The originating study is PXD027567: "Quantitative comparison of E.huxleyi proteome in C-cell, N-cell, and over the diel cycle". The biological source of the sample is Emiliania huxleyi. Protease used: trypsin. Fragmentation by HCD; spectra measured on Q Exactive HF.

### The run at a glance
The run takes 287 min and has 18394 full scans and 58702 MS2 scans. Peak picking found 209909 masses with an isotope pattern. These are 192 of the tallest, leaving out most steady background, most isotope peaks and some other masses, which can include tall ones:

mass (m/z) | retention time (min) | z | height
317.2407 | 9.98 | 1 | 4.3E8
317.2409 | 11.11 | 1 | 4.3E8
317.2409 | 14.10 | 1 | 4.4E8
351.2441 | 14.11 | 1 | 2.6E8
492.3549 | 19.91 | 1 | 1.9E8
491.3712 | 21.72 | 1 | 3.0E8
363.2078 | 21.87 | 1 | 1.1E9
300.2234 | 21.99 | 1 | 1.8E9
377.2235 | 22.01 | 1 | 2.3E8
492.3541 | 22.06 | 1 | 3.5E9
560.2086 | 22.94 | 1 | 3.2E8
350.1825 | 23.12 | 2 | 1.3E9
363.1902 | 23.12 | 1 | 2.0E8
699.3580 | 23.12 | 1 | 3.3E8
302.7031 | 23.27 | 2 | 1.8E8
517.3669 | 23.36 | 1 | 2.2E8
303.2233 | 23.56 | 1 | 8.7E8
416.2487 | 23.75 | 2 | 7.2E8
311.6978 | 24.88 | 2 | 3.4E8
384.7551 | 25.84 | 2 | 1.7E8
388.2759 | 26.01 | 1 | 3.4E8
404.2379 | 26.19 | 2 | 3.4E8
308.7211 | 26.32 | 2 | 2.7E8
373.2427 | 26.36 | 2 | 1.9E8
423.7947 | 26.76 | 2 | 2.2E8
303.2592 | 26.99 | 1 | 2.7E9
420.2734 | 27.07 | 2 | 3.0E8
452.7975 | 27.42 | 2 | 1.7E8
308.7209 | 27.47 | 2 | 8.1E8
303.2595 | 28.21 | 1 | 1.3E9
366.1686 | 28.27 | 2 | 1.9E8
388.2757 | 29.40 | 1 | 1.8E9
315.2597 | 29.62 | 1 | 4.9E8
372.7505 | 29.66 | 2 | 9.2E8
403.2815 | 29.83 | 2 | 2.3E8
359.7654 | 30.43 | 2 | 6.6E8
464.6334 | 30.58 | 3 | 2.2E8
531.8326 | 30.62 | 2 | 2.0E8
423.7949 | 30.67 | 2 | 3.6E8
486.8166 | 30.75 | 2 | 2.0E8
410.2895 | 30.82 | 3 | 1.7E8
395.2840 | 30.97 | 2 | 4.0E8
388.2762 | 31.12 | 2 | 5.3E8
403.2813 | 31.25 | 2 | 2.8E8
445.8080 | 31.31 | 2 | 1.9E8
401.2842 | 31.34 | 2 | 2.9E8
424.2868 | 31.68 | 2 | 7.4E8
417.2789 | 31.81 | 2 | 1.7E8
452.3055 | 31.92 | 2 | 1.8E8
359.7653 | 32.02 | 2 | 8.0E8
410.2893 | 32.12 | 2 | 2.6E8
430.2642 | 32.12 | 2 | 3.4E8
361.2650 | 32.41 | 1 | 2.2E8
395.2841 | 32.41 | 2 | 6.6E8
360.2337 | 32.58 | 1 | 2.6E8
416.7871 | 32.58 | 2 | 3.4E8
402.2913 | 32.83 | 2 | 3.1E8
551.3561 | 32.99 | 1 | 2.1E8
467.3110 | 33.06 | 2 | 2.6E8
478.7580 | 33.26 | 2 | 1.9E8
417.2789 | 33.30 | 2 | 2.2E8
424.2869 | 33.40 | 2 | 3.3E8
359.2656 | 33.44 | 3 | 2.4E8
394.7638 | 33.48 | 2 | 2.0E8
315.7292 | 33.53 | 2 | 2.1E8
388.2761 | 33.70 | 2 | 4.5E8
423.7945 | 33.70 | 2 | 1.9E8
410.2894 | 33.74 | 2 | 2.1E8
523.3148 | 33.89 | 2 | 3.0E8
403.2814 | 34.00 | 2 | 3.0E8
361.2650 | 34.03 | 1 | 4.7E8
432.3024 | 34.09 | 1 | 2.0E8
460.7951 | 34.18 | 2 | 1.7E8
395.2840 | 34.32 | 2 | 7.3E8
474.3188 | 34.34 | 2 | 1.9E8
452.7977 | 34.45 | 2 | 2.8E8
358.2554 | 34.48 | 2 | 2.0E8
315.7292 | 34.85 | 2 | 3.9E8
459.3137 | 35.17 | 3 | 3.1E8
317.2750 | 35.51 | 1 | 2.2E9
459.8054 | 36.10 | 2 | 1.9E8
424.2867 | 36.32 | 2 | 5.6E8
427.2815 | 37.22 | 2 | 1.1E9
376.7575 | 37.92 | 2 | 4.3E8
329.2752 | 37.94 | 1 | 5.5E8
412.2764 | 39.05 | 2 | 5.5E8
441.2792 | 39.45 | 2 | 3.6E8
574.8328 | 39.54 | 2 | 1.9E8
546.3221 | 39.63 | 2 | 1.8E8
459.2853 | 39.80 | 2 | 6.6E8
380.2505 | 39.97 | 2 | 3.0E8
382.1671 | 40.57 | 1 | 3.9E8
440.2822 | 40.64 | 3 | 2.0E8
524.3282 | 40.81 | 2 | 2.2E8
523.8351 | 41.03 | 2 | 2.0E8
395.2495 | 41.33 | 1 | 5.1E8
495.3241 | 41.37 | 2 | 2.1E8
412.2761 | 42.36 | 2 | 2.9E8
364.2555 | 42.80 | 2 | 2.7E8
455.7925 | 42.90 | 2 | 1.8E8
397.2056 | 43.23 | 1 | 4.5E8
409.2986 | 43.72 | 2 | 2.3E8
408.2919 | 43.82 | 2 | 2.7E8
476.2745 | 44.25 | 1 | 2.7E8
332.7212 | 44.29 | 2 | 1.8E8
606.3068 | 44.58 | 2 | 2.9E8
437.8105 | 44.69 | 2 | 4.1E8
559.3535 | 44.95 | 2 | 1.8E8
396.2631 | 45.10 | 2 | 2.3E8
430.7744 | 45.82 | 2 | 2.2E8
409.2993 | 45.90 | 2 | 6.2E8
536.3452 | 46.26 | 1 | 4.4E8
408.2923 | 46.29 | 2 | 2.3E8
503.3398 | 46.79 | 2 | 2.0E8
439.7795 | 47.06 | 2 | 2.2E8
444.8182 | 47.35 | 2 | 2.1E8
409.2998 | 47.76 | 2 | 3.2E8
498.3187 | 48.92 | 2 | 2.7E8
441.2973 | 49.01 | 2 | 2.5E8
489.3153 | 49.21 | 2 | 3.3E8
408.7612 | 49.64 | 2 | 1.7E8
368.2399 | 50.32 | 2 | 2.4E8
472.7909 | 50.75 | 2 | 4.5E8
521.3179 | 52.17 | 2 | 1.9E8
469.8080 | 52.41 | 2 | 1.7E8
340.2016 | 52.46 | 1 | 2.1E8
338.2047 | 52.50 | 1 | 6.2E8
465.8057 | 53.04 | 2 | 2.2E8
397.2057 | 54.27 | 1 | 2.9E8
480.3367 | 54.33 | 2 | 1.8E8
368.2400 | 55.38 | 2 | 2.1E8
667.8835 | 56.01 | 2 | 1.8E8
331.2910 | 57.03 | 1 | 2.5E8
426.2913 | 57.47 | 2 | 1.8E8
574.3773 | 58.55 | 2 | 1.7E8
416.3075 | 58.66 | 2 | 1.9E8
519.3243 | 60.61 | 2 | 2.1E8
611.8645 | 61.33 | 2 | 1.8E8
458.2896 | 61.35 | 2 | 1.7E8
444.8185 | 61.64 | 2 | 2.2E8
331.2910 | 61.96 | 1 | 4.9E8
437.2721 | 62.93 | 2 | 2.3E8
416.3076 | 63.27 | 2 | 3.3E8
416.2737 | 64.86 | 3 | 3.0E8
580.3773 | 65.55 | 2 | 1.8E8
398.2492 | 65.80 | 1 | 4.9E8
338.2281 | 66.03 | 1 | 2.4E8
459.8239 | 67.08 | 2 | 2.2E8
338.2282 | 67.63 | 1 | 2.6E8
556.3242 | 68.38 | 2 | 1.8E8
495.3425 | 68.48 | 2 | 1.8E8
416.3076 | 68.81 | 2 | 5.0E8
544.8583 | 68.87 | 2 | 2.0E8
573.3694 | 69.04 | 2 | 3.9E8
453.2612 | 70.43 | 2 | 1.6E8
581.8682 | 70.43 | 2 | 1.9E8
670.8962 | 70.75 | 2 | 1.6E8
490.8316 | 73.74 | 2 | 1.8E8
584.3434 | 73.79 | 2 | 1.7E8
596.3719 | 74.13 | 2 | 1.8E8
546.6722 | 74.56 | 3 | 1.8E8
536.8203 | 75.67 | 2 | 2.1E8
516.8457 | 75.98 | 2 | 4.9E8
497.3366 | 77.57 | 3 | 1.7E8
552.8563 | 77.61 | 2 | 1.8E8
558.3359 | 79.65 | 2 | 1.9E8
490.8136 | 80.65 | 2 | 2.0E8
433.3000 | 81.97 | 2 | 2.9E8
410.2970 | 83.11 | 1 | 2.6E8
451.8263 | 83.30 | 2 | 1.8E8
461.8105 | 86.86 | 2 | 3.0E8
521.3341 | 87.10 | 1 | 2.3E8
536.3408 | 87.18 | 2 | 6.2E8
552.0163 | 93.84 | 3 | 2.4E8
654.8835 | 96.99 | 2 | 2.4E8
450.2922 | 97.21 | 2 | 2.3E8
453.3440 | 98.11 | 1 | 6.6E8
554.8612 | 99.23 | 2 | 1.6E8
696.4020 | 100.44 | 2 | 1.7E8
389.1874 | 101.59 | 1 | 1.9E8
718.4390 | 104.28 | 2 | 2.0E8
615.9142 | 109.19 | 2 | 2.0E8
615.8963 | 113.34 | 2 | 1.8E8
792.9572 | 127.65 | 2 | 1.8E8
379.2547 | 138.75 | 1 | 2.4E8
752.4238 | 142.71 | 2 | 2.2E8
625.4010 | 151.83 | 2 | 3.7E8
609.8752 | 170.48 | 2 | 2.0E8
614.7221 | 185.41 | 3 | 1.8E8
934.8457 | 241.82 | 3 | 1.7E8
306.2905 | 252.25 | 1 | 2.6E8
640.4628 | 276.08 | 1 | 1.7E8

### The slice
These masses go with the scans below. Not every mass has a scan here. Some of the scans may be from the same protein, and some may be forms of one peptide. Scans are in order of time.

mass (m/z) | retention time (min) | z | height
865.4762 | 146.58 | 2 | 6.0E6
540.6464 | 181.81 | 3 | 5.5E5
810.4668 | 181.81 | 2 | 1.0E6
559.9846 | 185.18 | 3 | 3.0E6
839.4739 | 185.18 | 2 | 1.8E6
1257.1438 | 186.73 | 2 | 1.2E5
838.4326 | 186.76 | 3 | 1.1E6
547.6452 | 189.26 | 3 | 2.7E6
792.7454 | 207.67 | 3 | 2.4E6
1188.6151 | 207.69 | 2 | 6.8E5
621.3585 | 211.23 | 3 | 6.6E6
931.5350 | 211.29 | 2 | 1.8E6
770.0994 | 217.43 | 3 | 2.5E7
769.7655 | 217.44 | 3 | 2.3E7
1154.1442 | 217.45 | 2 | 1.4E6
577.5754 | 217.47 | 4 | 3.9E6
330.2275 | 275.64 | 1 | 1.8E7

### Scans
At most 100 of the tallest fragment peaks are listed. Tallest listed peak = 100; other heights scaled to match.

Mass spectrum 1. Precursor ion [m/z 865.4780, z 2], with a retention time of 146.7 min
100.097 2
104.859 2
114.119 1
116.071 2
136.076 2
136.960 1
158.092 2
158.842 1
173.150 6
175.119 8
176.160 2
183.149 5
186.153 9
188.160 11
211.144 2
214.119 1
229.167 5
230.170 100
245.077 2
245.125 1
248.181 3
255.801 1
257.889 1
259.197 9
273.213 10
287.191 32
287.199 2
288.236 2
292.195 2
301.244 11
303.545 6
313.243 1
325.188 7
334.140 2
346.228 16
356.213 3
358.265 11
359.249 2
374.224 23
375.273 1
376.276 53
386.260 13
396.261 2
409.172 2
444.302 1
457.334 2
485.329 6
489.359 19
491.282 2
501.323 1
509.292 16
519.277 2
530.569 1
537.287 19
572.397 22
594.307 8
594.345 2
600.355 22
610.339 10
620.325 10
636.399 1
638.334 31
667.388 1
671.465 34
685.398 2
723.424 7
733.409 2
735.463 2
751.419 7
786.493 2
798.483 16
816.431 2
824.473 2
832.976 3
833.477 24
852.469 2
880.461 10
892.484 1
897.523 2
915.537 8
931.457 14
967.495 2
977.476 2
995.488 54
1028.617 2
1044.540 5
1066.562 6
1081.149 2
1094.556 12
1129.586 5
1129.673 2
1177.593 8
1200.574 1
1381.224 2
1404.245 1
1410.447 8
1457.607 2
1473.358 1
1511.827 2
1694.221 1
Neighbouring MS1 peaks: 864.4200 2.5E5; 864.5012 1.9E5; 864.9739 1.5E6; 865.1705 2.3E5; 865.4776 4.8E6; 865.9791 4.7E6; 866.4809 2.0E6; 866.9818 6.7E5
Peptide call: [TMT6plex]-GSYTIEDVM[Oxidation]IK[TMT6plex]
Reliability: 99%
From: H(+)-transporting two-sector ATPase (ATPVA, R1FNW2)
Marked peaks: 136.076 is imm(Y) | 230.170 is intact tag | 245.077 is int ED | 259.197 is a1 | 287.191 is b1 | 346.228 is a2 | 356.213 is b2-H2O | 358.265 is y1-H2O | 359.249 is y1-NH3 | 374.224 is b2 | 376.276 is y1 | 489.359 is y2 | 509.292 is a3 | 519.277 is b3-H2O | 537.287 is b3 | 572.397 is y3-CH4SO | 610.339 is a4 | 620.325 is b4-H2O | 636.399 is y3 | 638.334 is b4 | 671.465 is y4-CH4SO | 723.424 is a5 | 733.409 is b5-H2O | 735.463 is y4 | 751.419 is b5 | 786.493 is y5-CH4SO | 833.477 is parent-CH4SO 2+ | 852.469 is a6 | 880.461 is b6 | 915.537 is y6-CH4SO | 967.495 is a7 | 977.476 is b7-H2O | 995.488 is b7 | 1028.617 is y7-CH4SO | 1066.562 is a8 | 1094.556 is b8 | 1129.673 is y8-CH4SO | 1177.593 is b9-CH4SO

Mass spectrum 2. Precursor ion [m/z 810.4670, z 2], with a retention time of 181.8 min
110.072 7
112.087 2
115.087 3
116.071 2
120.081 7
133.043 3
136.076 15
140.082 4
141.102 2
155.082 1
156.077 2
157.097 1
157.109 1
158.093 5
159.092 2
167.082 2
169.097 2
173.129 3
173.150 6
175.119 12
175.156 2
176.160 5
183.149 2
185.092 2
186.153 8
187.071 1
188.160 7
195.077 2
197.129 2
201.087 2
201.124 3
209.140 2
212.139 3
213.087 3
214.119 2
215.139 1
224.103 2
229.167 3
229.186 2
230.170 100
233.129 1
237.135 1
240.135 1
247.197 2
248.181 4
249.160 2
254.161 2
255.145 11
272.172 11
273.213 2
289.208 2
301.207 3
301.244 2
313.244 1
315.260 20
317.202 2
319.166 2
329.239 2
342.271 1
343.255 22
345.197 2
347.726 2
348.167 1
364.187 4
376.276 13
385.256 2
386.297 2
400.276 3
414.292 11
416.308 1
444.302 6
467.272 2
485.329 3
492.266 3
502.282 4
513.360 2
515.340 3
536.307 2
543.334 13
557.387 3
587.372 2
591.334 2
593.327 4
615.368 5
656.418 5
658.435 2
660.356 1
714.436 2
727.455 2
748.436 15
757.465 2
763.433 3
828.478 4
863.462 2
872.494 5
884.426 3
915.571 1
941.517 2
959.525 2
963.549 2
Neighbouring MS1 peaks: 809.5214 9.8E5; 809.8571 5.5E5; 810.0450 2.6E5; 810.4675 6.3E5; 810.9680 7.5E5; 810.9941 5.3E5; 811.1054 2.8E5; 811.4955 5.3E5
Peptide call: [TMT6plex]-IAELTN[Deamidated]SIYIPR
Reliability: 99%
From: H(+)-transporting two-sector ATPase (ATPVA, R1FNW2)
Marked peaks: 112.087 is imm(R-NH3) | 136.076 is imm(Y) | 157.109 is y1-H2O | 158.093 is y1-NH3 | 175.119 is y1 | 230.170 is intact tag | 254.161 is y2-H2O | 255.145 is y2-NH3 | 272.172 is y2 | 315.260 is a1 | 343.255 is b1 | 364.187 is int SIY | 385.256 is y3 | 386.297 is a2 | 414.292 is b2 | 515.340 is a3 | 543.334 is b3 | 656.418 is b4 | 748.436 is y6 | 757.465 is b5 | 863.462 is y7 | 872.494 is b6 | 941.517 is b7-H2O | 959.525 is b7

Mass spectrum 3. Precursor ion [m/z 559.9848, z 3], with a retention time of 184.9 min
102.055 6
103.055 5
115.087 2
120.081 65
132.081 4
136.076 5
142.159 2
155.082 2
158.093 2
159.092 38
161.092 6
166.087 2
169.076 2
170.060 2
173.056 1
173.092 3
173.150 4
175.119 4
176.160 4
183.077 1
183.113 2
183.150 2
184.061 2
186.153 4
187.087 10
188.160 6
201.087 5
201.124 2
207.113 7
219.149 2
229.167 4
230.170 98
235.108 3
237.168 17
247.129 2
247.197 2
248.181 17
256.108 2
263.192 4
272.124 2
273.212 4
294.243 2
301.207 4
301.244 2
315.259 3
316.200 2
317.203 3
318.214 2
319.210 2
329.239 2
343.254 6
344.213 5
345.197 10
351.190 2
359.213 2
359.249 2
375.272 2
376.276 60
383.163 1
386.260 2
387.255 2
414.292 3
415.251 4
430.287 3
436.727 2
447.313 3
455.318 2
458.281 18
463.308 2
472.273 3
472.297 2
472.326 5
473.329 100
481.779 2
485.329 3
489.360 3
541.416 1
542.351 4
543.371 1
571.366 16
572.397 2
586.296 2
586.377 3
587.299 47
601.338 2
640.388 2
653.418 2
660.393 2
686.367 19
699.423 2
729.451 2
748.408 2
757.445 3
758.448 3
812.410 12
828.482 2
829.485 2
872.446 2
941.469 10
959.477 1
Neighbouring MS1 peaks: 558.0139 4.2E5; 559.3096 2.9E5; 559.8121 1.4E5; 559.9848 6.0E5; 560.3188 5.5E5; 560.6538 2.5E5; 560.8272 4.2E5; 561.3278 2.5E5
Peptide call: [TMT6plex]-NAGDVWSFVPK[TMT6plex]
Reliability: 99%
From: H(+)-transporting two-sector ATPase (ATPVA, R1FNW2)
Marked peaks: 120.081 is imm(F) | 159.092 is imm(W) | 173.056 is int GD | 207.113 is int SF-CO | 230.170 is intact tag | 235.108 is int SF | 237.168 is y2 2+ | 272.124 is int GDV | 344.213 is b1 | 359.249 is y1-NH3 | 376.276 is y1 | 387.255 is a2 | 415.251 is b2 | 455.318 is y2-H2O | 472.273 is b3 | 473.329 is y2 | 572.397 is y3 | 587.299 is b4 | 686.367 is b5 | 872.446 is b6 | 941.469 is b7-H2O | 959.477 is b7

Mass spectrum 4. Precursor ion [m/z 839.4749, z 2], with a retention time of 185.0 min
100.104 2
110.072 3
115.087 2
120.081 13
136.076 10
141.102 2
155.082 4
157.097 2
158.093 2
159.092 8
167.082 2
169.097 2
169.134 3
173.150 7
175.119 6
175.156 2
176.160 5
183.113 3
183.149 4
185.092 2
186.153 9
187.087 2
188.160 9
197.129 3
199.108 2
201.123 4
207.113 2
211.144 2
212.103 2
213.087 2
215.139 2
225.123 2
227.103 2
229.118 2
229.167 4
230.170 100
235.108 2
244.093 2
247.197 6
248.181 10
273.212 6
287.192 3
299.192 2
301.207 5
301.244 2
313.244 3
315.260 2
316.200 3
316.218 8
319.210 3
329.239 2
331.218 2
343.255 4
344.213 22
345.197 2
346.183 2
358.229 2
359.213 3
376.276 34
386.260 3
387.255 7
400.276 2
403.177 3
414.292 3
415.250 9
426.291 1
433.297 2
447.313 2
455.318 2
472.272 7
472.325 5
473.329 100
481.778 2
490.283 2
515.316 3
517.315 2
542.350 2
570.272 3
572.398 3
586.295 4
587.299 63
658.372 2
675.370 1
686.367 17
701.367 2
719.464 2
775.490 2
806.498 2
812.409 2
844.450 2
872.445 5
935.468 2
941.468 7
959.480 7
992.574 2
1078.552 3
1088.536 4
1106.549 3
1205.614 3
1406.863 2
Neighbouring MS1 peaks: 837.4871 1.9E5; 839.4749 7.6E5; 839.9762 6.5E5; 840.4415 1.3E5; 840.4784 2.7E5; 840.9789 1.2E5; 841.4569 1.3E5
Same neutral mass as scan 3, in a different charge state and at about the same time. Recurring here: scan 3's b3, b4, b5, b6, b7, y1, y2 and y3.
Peptide call: [TMT6plex]-NAGDVWSFVPK[TMT6plex]
Reliability: 99%
From: H(+)-transporting two-sector ATPase (ATPVA, R1FNW2)
Marked peaks: 120.081 is imm(F) | 159.092 is imm(W) | 169.134 is int VP-CO | 197.129 is int VP | 207.113 is int SF-CO | 230.170 is intact tag | 235.108 is int SF | 244.093 is int AGD | 316.218 is a1 | 344.213 is b1 | 376.276 is y1 | 387.255 is a2 | 415.250 is b2 | 455.318 is y2-H2O | 472.272 is b3 | 473.329 is y2 | 570.272 is b4-NH3 | 572.398 is y3 | 587.299 is b4 | 658.372 is a5 | 686.367 is b5 | 719.464 is y4 | 806.498 is y5 | 844.450 is a6 | 872.445 is b6 | 941.468 is b7-H2O | 959.480 is b7 | 992.574 is y6 | 1078.552 is a8 | 1088.536 is b8-H2O | 1106.549 is b8 | 1205.614 is b9

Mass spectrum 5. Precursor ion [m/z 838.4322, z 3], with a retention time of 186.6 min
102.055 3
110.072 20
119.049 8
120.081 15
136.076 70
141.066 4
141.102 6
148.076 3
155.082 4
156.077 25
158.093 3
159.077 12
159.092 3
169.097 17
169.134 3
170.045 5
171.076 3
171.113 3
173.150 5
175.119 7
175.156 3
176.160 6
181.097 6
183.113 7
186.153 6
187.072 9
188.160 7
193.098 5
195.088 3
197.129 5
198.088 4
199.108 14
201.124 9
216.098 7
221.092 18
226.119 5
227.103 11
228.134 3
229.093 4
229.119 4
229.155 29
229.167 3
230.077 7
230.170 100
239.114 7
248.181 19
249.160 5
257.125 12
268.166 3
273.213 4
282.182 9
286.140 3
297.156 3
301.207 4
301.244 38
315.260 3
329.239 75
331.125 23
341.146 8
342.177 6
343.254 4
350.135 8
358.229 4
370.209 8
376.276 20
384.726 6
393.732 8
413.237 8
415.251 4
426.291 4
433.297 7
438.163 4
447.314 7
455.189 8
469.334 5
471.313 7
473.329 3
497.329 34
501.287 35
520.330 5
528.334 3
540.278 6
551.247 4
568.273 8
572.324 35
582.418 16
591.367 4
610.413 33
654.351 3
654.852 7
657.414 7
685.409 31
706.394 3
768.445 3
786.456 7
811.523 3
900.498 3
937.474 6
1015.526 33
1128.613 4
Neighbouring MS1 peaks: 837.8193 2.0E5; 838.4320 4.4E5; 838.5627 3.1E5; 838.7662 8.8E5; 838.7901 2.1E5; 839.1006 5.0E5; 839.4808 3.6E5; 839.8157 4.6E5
Peptide call: [TMT6plex]-VGDAITGGDIYGEVPENNIITH
Reliability: 99%
From: H(+)-transporting two-sector ATPase (ATPVA, R1FNW2)
Marked peaks: 102.055 is imm(E) | 110.072 is imm(H) | 136.076 is imm(Y) | 156.077 is y1 | 198.088 is int TGG-H2O | 216.098 is int TGG | 230.077 is int GGD | 230.170 is intact tag | 239.114 is y2-H2O | 257.125 is y2 | 286.140 is int GDI | 301.244 is a1 | 329.239 is b1 | 331.125 is int TGGD | 341.146 is int PEN | 342.177 is int NNI | 350.135 is int YGE | 370.209 is y3 | 455.189 is int PENN | 501.287 is b3 | 568.273 is int PENNI | 572.324 is b4 | 657.414 is a5 | 685.409 is b5 | 768.445 is b6-H2O | 786.456 is b6 | 900.498 is b8 | 937.474 is y8 | 1015.526 is b9 | 1128.613 is b10

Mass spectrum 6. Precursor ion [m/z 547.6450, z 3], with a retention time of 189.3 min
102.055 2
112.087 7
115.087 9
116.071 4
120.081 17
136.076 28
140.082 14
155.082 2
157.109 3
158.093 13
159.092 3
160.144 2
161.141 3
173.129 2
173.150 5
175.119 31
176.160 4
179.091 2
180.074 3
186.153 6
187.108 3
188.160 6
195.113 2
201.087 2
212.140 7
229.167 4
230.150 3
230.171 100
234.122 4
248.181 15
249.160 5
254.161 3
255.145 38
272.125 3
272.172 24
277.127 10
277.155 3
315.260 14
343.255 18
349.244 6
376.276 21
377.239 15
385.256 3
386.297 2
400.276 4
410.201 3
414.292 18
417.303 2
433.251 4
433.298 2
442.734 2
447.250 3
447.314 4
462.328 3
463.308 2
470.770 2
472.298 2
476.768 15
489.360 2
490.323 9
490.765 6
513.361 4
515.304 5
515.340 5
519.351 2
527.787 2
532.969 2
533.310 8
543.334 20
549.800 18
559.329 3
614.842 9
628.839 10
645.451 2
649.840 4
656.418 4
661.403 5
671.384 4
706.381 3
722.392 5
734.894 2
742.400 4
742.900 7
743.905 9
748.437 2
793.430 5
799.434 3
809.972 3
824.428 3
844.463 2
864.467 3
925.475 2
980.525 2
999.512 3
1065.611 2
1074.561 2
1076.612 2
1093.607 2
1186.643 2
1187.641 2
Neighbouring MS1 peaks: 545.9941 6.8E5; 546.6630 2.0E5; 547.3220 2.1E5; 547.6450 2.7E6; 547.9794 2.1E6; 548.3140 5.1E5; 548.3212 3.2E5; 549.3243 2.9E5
Peptide call: no reliable match

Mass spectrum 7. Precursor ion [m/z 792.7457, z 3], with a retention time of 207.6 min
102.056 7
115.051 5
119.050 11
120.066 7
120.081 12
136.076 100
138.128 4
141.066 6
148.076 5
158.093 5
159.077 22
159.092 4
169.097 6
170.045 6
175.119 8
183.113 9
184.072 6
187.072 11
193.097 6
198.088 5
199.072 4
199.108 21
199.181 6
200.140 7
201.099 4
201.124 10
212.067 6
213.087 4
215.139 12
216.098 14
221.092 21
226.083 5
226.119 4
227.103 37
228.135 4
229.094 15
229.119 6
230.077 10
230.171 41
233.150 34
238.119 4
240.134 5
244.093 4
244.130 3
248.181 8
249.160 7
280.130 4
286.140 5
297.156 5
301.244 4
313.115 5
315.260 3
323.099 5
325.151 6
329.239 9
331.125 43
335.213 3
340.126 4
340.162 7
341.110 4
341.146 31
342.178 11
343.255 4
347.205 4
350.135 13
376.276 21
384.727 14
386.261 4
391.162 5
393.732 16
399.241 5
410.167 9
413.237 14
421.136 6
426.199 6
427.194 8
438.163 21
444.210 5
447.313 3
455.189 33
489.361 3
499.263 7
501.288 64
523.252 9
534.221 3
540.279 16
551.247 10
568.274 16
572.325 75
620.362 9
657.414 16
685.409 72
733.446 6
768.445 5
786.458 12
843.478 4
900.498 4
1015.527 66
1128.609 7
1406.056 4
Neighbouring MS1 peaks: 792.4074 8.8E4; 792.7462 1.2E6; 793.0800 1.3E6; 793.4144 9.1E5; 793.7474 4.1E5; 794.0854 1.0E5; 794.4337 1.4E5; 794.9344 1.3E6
Compared with scan 5, this peptide measures about 137.06 Da lighter. Recurring here: scan 5's b1, b3, b4, b5, b6, b8, b9 and b10. Shifted by that mass: scan 5's y2 to 120.066 (y1 here), y3 to 233.150 (y2 here).
Peptide call: [TMT6plex]-VGDAITGGDIYGEVPENNIIT
Reliability: 99%
From: H(+)-transporting two-sector ATPase (ATPVA, R1FNW2)
Marked peaks: 102.056 is y1-H2O | 120.066 is y1 | 136.076 is imm(Y) | 198.088 is int TGG-H2O | 215.139 is y2-H2O | 216.098 is int TGG | 230.077 is int GGD | 230.171 is intact tag | 233.150 is y2 | 244.093 is int GDA | 286.140 is int GDI | 301.244 is a1 | 329.239 is b1 | 331.125 is int TGGD | 341.146 is int PEN | 342.178 is int NNI | 350.135 is int YGE | 386.261 is b2 | 455.189 is int PENN | 501.288 is b3 | 568.274 is int PENNI | 572.325 is b4 | 657.414 is a5 | 685.409 is b5 | 768.445 is b6-H2O | 786.458 is b6 | 843.478 is b7 | 900.498 is b8 | 1015.527 is b9 | 1128.609 is b10

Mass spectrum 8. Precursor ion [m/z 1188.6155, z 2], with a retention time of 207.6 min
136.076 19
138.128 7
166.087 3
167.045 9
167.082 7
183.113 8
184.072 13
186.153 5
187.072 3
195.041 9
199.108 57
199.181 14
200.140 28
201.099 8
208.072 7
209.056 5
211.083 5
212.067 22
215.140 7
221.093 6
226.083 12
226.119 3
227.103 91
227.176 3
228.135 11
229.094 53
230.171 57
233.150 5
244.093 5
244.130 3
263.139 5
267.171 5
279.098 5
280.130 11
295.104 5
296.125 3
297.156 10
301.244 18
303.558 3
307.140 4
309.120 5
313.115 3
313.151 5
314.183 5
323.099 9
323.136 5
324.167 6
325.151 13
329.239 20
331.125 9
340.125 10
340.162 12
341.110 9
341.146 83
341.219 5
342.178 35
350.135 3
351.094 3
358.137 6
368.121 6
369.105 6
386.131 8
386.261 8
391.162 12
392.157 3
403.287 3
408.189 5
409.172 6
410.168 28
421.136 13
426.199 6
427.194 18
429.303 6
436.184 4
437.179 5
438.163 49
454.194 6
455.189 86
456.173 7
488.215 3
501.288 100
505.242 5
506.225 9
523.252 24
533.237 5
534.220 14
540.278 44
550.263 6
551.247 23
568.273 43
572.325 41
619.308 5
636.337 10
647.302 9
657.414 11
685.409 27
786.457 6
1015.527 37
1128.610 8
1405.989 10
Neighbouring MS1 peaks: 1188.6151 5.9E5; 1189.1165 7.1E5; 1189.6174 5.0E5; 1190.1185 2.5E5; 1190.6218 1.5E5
Same neutral mass as scan 7, at another charge and at about the same time. Recurring here: scan 7's b2, b3, b4, b5, b6, b9, b10 and y2.
Peptide call: [TMT6plex]-VGDAITGGDIYGEVPENNIIT
Reliability: 55%
From: H(+)-transporting two-sector ATPase (ATPVA, R1FNW2), if the peptide is right
Marked peaks: 136.076 is imm(Y) | 215.140 is y2-H2O | 230.171 is intact tag | 233.150 is y2 | 301.244 is a1 | 329.239 is b1 | 386.261 is b2 | 501.288 is b3 | 572.325 is b4 | 657.414 is a5 | 685.409 is b5 | 786.457 is b6 | 1015.527 is b9 | 1128.610 is b10

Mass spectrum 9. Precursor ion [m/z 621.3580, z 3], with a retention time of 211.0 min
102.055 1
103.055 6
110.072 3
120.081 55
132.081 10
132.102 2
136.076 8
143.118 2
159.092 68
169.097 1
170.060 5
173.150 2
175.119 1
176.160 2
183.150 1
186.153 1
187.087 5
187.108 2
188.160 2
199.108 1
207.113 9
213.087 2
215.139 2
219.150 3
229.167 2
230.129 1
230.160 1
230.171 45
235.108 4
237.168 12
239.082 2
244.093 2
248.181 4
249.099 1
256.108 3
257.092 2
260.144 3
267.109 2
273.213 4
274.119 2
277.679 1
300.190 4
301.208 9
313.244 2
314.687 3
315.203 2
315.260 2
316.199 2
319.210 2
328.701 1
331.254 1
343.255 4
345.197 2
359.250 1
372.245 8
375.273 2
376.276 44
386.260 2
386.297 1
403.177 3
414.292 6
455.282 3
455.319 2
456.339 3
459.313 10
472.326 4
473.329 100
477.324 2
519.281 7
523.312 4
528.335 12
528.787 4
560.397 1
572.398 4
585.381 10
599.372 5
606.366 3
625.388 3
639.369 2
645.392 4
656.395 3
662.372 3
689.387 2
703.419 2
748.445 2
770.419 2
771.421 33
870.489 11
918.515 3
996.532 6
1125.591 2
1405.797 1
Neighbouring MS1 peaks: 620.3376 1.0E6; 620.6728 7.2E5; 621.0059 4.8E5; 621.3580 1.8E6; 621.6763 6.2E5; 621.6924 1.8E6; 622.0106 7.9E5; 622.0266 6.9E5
Compared with scan 4, this peptide measures about 184.12 Da heavier. Recurring here: that scan's y1, y2 and y3. Shifted by that mass: scan 4's b1 to 528.335 (b3 here), b2 to 599.372 (b4 here), b3 to 656.395 (b5 here), b4 to 771.421 (b6 here), b5 to 870.489 (b7 here).
Peptide call: [TMT6plex]-ALNAGDVWSFVPK[TMT6plex]
Reliability: 99%
From: H(+)-transporting two-sector ATPase (ATPVA, R1FNW2)
Marked peaks: 120.081 is imm(F) | 159.092 is imm(W) | 207.113 is int SF-CO | 230.171 is intact tag | 235.108 is int SF | 237.168 is y2 2+ | 244.093 is int AGD | 256.108 is int WS-H2O | 273.213 is a1 | 274.119 is int WS | 301.208 is b1 | 359.250 is y1-NH3 | 376.276 is y1 | 386.297 is a2 | 414.292 is b2 | 455.319 is y2-H2O | 473.329 is y2 | 528.335 is b3 | 572.398 is y3 | 599.372 is b4 | 639.369 is b5-NH3 | 656.395 is b5 | 771.421 is b6 | 870.489 is b7 | 1125.591 is b9-H2O

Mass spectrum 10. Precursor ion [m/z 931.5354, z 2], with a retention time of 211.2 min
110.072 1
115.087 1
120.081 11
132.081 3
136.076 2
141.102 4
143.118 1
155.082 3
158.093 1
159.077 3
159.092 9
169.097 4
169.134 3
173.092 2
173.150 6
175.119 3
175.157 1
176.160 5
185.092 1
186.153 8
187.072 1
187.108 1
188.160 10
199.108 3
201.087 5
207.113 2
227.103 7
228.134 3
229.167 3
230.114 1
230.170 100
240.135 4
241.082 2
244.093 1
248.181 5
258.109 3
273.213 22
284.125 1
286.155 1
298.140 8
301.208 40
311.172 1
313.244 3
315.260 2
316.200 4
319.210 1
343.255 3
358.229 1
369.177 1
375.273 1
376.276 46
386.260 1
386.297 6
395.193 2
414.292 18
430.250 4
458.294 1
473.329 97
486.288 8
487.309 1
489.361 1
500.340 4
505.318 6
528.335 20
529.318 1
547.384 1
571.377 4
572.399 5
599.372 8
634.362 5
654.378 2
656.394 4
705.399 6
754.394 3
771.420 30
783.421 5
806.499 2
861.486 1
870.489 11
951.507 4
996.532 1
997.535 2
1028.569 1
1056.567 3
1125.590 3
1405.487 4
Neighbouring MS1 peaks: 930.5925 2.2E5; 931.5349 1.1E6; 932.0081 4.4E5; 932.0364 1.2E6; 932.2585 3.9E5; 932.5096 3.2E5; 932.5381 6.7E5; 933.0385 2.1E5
Same neutral mass as scan 9, at another charge and at about the same time. The peaks in common include scan 9's b3, b4, b5, b6, b7, y1, y2 and y3.
Peptide call: [TMT6plex]-ALNAGDVWSFVPK[TMT6plex]
Reliability: 99%
From: H(+)-transporting two-sector ATPase (ATPVA, R1FNW2)
Marked peaks: 120.081 is imm(F) | 159.092 is imm(W) | 228.134 is int LN | 230.170 is intact tag | 244.093 is int AGD | 273.213 is a1 | 286.155 is int VW | 301.208 is b1 | 376.276 is y1 | 386.297 is a2 | 414.292 is b2 | 473.329 is y2 | 500.340 is a3 | 528.335 is b3 | 571.377 is a4 | 572.399 is y3 | 599.372 is b4 | 656.394 is b5 | 754.394 is b6-NH3 | 771.420 is b6 | 806.499 is y5 | 870.489 is b7 | 1028.569 is a8 | 1056.567 is b8 | 1125.590 is b9-H2O

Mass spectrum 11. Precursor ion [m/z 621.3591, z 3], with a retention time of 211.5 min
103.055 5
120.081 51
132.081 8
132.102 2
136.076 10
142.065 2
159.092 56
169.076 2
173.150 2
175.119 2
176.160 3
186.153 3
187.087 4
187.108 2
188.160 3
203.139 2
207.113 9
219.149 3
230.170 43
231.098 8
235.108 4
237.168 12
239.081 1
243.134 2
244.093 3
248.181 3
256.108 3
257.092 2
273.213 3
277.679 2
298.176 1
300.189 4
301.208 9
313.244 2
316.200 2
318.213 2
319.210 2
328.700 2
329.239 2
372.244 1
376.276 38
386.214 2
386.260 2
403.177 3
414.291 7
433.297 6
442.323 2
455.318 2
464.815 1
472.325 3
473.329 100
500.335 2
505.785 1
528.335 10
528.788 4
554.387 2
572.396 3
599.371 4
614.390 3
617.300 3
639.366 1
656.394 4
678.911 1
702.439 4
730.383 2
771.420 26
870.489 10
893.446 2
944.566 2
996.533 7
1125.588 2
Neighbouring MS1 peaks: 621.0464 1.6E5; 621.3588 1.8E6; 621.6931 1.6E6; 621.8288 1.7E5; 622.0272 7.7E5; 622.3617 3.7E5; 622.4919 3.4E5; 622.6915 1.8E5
Same neutral mass as scan 10, in a different charge state and at about the same time. Recurring here: scan 10's b3, b4, b5, b6, b7, y1, y2 and y3.
Peptide call: [TMT6plex]-ALNAGDVWSFVPK[TMT6plex]
Reliability: 99%
From: H(+)-transporting two-sector ATPase (ATPVA, R1FNW2)
Marked peaks: 120.081 is imm(F) | 159.092 is imm(W) | 207.113 is int SF-CO | 230.170 is intact tag | 235.108 is int SF | 237.168 is y2 2+ | 244.093 is int AGD | 273.213 is a1 | 301.208 is b1 | 376.276 is y1 | 414.291 is b2 | 455.318 is y2-H2O | 473.329 is y2 | 500.335 is a3 | 528.335 is b3 | 554.387 is y3-H2O | 572.396 is y3 | 599.371 is b4 | 639.366 is b5-NH3 | 656.394 is b5 | 702.439 is y4-NH3 | 771.420 is b6 | 870.489 is b7 | 1125.588 is b9-H2O

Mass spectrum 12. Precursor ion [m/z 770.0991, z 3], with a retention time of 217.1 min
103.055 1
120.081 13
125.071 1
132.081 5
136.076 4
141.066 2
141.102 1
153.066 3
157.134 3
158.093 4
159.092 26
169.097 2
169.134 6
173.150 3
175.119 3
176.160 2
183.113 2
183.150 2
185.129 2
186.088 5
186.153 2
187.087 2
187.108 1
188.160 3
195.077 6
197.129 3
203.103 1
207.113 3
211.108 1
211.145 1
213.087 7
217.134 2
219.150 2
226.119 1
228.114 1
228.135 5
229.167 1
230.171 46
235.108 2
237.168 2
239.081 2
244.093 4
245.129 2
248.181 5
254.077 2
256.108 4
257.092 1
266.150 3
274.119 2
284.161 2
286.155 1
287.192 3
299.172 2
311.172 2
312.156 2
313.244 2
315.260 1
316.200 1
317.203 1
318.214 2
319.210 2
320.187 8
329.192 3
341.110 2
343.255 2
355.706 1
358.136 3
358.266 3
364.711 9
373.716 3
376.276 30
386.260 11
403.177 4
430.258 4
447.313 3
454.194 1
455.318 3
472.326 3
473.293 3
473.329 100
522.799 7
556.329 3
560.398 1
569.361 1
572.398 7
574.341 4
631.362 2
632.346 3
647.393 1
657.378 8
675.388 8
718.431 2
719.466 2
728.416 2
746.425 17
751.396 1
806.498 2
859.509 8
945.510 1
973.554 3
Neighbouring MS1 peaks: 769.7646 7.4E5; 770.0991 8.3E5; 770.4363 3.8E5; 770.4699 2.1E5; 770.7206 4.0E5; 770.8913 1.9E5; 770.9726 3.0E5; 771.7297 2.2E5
Peptide call: [TMT6plex]-GVSTTALNAGDVWSFVPK[TMT6plex] at M+1
Reliability: 99%
From: H(+)-transporting two-sector ATPase (ATPVA, R1FNW2)
Marked peaks: 120.081 is imm(F) | 157.134 is int AL-CO | 158.093 is int NA-CO | 159.092 is imm(W) | 169.097 is int VS-H2O | 169.134 is int VP-CO | 185.129 is int AL | 186.088 is int NA | 187.108 is int VS | 197.129 is int VP | 203.103 is int TT | 207.113 is int SF-CO | 228.135 is int LN | 230.171 is intact tag | 235.108 is int SF | 237.168 is y2 2+ | 244.093 is int AGD | 256.108 is int WS-H2O | 274.119 is int WS | 286.155 is int VW | 287.192 is b1 | 299.172 is int ALN | 358.136 is int NAGD | 358.266 is a2 | 376.276 is y1 | 386.260 is b2 | 455.318 is y2-H2O | 473.293 is b3 | 473.329 is y2 | 556.329 is b4-H2O | 572.398 is y3 | 574.341 is b4 | 632.346 is y9 2+ | 647.393 is a5 | 657.378 is b5-H2O | 675.388 is b5 | 718.431 is a6 | 719.466 is y4 | 728.416 is b6-H2O | 746.425 is b6 | 806.498 is y5 | 859.509 is b7 | 973.554 is b8

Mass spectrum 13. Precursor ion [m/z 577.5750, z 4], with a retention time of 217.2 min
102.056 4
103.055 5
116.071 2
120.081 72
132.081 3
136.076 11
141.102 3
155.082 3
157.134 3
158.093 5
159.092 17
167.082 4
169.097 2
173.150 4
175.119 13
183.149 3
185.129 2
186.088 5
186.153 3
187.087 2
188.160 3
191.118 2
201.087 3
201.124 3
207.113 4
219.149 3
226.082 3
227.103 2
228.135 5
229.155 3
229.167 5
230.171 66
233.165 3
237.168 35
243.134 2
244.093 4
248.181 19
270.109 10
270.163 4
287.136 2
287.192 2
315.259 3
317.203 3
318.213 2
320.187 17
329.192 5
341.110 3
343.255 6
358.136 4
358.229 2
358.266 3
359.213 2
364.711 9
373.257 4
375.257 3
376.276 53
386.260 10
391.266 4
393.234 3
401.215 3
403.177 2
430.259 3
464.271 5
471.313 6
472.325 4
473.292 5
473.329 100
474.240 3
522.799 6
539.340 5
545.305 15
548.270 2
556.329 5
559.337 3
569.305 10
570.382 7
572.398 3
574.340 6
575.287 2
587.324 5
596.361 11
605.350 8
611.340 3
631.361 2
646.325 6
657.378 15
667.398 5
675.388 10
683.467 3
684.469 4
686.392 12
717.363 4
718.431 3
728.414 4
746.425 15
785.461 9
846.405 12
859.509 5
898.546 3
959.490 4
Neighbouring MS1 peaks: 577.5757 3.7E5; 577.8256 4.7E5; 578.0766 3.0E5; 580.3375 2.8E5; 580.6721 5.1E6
Compared with scan 10, the neutral mass is about 445.21 Da heavier. Recurring here: scan 10's y1, y2 and y3. Moved by the same mass: that scan's b1 to 746.425 (b6 here), b2 to 859.509 (b7 here).
Peptide call: [TMT6plex]-GVSTTALNAGDVWSFVPK[TMT6plex]
Reliability: 99%
From: H(+)-transporting two-sector ATPase (ATPVA, R1FNW2)
Marked peaks: 120.081 is imm(F) | 157.134 is int AL-CO | 158.093 is int NA-CO | 159.092 is imm(W) | 185.129 is int AL | 186.088 is int NA | 228.135 is int LN | 230.171 is intact tag | 237.168 is y2 2+ | 244.093 is int AGD | 287.192 is b1 | 358.136 is int NAGD | 358.266 is a2 | 376.276 is y1 | 386.260 is b2 | 473.292 is b3 | 473.329 is y2 | 556.329 is b4-H2O | 572.398 is y3 | 574.340 is b4 | 657.378 is b5-H2O | 675.388 is b5 | 718.431 is a6 | 728.414 is b6-H2O | 746.425 is b6 | 859.509 is b7

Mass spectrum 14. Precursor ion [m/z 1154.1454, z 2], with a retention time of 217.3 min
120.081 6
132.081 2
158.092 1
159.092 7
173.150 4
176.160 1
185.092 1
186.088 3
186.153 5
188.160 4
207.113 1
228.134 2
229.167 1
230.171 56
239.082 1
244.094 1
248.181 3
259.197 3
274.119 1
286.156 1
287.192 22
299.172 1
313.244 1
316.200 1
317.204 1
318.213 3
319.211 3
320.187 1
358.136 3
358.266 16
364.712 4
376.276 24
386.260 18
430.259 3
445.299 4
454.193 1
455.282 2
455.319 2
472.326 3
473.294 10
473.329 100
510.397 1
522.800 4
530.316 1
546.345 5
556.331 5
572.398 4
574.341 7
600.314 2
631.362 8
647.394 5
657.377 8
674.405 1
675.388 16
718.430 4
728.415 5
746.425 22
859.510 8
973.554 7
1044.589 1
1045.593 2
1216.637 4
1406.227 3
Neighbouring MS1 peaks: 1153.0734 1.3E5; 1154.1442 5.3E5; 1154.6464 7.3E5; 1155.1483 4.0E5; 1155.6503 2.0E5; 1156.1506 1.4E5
Same neutral mass as scan 13, in a different charge state and at about the same time. Recurring here: scan 13's b3, b4, b5, b6, b7, y1, y2 and y3.
Peptide call: [TMT6plex]-GVSTTALNAGDVWSFVPK[TMT6plex]
Reliability: 99%
From: H(+)-transporting two-sector ATPase (ATPVA, R1FNW2)
Marked peaks: 120.081 is imm(F) | 158.092 is int NA-CO | 159.092 is imm(W) | 186.088 is int NA | 228.134 is int LN | 230.171 is intact tag | 244.094 is int AGD | 259.197 is a1 | 274.119 is int WS | 286.156 is int VW | 287.192 is b1 | 299.172 is int ALN | 358.136 is int NAGD | 358.266 is a2 | 376.276 is y1 | 386.260 is b2 | 445.299 is a3 | 455.282 is b3-H2O | 455.319 is y2-H2O | 473.294 is b3 | 473.329 is y2 | 546.345 is a4 | 556.331 is b4-H2O | 572.398 is y3 | 574.341 is b4 | 647.394 is a5 | 657.377 is b5-H2O | 675.388 is b5 | 718.430 is a6 | 728.415 is b6-H2O | 746.425 is b6 | 859.510 is b7 | 973.554 is b8 | 1044.589 is b9 | 1045.593 is b9 iso1 | 1216.637 is b11

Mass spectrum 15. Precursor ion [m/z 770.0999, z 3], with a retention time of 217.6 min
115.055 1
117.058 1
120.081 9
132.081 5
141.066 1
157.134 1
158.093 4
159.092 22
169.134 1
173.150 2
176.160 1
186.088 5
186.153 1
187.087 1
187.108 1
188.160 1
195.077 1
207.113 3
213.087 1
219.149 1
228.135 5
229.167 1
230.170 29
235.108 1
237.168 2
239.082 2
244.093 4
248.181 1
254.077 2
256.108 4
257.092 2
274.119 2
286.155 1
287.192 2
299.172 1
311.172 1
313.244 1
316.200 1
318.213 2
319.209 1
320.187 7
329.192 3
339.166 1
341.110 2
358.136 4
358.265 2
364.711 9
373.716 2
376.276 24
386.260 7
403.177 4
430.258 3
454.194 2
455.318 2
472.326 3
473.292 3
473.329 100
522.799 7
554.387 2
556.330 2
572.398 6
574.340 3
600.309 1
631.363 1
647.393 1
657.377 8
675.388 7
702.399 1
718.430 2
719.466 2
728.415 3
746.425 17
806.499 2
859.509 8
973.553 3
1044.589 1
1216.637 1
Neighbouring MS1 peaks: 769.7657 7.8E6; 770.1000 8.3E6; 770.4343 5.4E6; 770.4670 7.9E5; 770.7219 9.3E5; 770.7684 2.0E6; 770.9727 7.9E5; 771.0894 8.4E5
Peptide call: [TMT6plex]-GVSTTALNAGDVWSFVPK[TMT6plex] at M+1
Reliability: 99%
From: H(+)-transporting two-sector ATPase (ATPVA, R1FNW2)
Marked peaks: 120.081 is imm(F) | 158.093 is int NA-CO | 159.092 is imm(W) | 186.088 is int NA | 187.108 is int VS | 207.113 is int SF-CO | 228.135 is int LN | 230.170 is intact tag | 235.108 is int SF | 237.168 is y2 2+ | 244.093 is int AGD | 256.108 is int WS-H2O | 274.119 is int WS | 286.155 is int VW | 287.192 is b1 | 299.172 is int ALN | 358.136 is int NAGD | 358.265 is a2 | 376.276 is y1 | 386.260 is b2 | 455.318 is y2-H2O | 473.292 is b3 | 473.329 is y2 | 554.387 is y3-H2O | 556.330 is b4-H2O | 572.398 is y3 | 574.340 is b4 | 647.393 is a5 | 657.377 is b5-H2O | 675.388 is b5 | 718.430 is a6 | 719.466 is y4 | 728.415 is b6-H2O | 746.425 is b6 | 806.499 is y5 | 859.509 is b7 | 973.553 is b8 | 1044.589 is b9 | 1216.637 is b11

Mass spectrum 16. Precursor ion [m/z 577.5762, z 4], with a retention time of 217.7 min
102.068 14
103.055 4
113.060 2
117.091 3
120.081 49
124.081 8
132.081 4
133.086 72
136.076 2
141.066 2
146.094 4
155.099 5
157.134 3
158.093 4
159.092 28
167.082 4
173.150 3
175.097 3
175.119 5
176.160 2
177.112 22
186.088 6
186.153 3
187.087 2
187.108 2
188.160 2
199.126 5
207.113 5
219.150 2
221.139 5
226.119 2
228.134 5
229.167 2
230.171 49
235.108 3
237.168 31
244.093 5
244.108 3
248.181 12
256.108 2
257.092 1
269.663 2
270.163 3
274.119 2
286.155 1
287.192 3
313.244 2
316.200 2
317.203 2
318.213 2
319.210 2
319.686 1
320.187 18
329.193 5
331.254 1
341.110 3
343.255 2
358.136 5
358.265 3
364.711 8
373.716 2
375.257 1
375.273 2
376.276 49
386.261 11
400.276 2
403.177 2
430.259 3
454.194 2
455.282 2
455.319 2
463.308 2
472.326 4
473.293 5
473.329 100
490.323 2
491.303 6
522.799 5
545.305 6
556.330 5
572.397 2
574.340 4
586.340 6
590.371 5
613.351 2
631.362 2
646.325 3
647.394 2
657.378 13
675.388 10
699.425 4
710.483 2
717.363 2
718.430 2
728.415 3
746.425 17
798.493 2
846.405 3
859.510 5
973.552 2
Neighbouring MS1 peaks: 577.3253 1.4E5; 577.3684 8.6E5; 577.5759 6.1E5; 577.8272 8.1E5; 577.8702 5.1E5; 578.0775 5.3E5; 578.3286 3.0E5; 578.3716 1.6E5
The same neutral mass as scan 14, in a different charge state and at about the same time. Recurring here: that scan's b4, b5, b6, b7, b8, y1, y2 and y3.
Peptide call: [TMT6plex]-GVSTTALNAGDVWSFVPK[TMT6plex]
Reliability: 99%
From: H(+)-transporting two-sector ATPase (ATPVA, R1FNW2)
Marked peaks: 120.081 is imm(F) | 158.093 is int NA-CO | 159.092 is imm(W) | 186.088 is int NA | 187.108 is int VS | 207.113 is int SF-CO | 228.134 is int LN | 230.171 is intact tag | 235.108 is int SF | 237.168 is y2 2+ | 244.093 is int AGD | 256.108 is int WS-H2O | 274.119 is int WS | 286.155 is int VW | 287.192 is b1 | 358.136 is int NAGD | 358.265 is a2 | 376.276 is y1 | 386.261 is b2 | 455.282 is b3-H2O | 455.319 is y2-H2O | 473.293 is b3 | 473.329 is y2 | 556.330 is b4-H2O | 572.397 is y3 | 574.340 is b4 | 647.394 is a5 | 657.378 is b5-H2O | 675.388 is b5 | 718.430 is a6 | 728.415 is b6-H2O | 746.425 is b6 | 859.510 is b7 | 973.552 is b8

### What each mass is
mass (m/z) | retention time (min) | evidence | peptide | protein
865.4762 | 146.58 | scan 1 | [TMT6plex]-GSYTIEDVM[Oxidation]IK[TMT6plex] | ATPVA
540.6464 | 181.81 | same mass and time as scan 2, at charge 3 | [TMT6plex]-IAELTN[Deamidated]SIYIPR | ATPVA
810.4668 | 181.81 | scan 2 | [TMT6plex]-IAELTN[Deamidated]SIYIPR | ATPVA
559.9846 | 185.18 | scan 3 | [TMT6plex]-NAGDVWSFVPK[TMT6plex] | ATPVA
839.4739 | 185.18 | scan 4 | [TMT6plex]-NAGDVWSFVPK[TMT6plex] | ATPVA
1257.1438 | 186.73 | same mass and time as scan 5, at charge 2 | [TMT6plex]-VGDAITGGDIYGEVPENNIITH | ATPVA
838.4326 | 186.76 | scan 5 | [TMT6plex]-VGDAITGGDIYGEVPENNIITH | ATPVA
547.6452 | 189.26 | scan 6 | unlabelled | -
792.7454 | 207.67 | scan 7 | [TMT6plex]-VGDAITGGDIYGEVPENNIIT | ATPVA
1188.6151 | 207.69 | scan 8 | [TMT6plex]-VGDAITGGDIYGEVPENNIIT (uncertain) | ATPVA, if the peptide is right
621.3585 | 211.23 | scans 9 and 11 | [TMT6plex]-ALNAGDVWSFVPK[TMT6plex] | ATPVA
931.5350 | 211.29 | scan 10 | [TMT6plex]-ALNAGDVWSFVPK[TMT6plex] | ATPVA
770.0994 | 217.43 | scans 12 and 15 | [TMT6plex]-GVSTTALNAGDVWSFVPK[TMT6plex] at M+1 | ATPVA
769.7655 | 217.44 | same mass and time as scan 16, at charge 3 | [TMT6plex]-GVSTTALNAGDVWSFVPK[TMT6plex] | ATPVA
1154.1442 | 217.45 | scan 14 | [TMT6plex]-GVSTTALNAGDVWSFVPK[TMT6plex] | ATPVA
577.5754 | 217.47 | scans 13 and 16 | [TMT6plex]-GVSTTALNAGDVWSFVPK[TMT6plex] | ATPVA
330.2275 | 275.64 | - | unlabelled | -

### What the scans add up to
- Scans 1, 2, 3, 4, 5, 7, 9, 10, 11, 12, 13, 14, 15 and 16: 7 peptides of H(+)-transporting two-sector ATPase (ATPVA, R1FNW2). These scans cover residues 99-128, 132-153 and 172-182 of its 604 residues. Scan 8 may belong here too.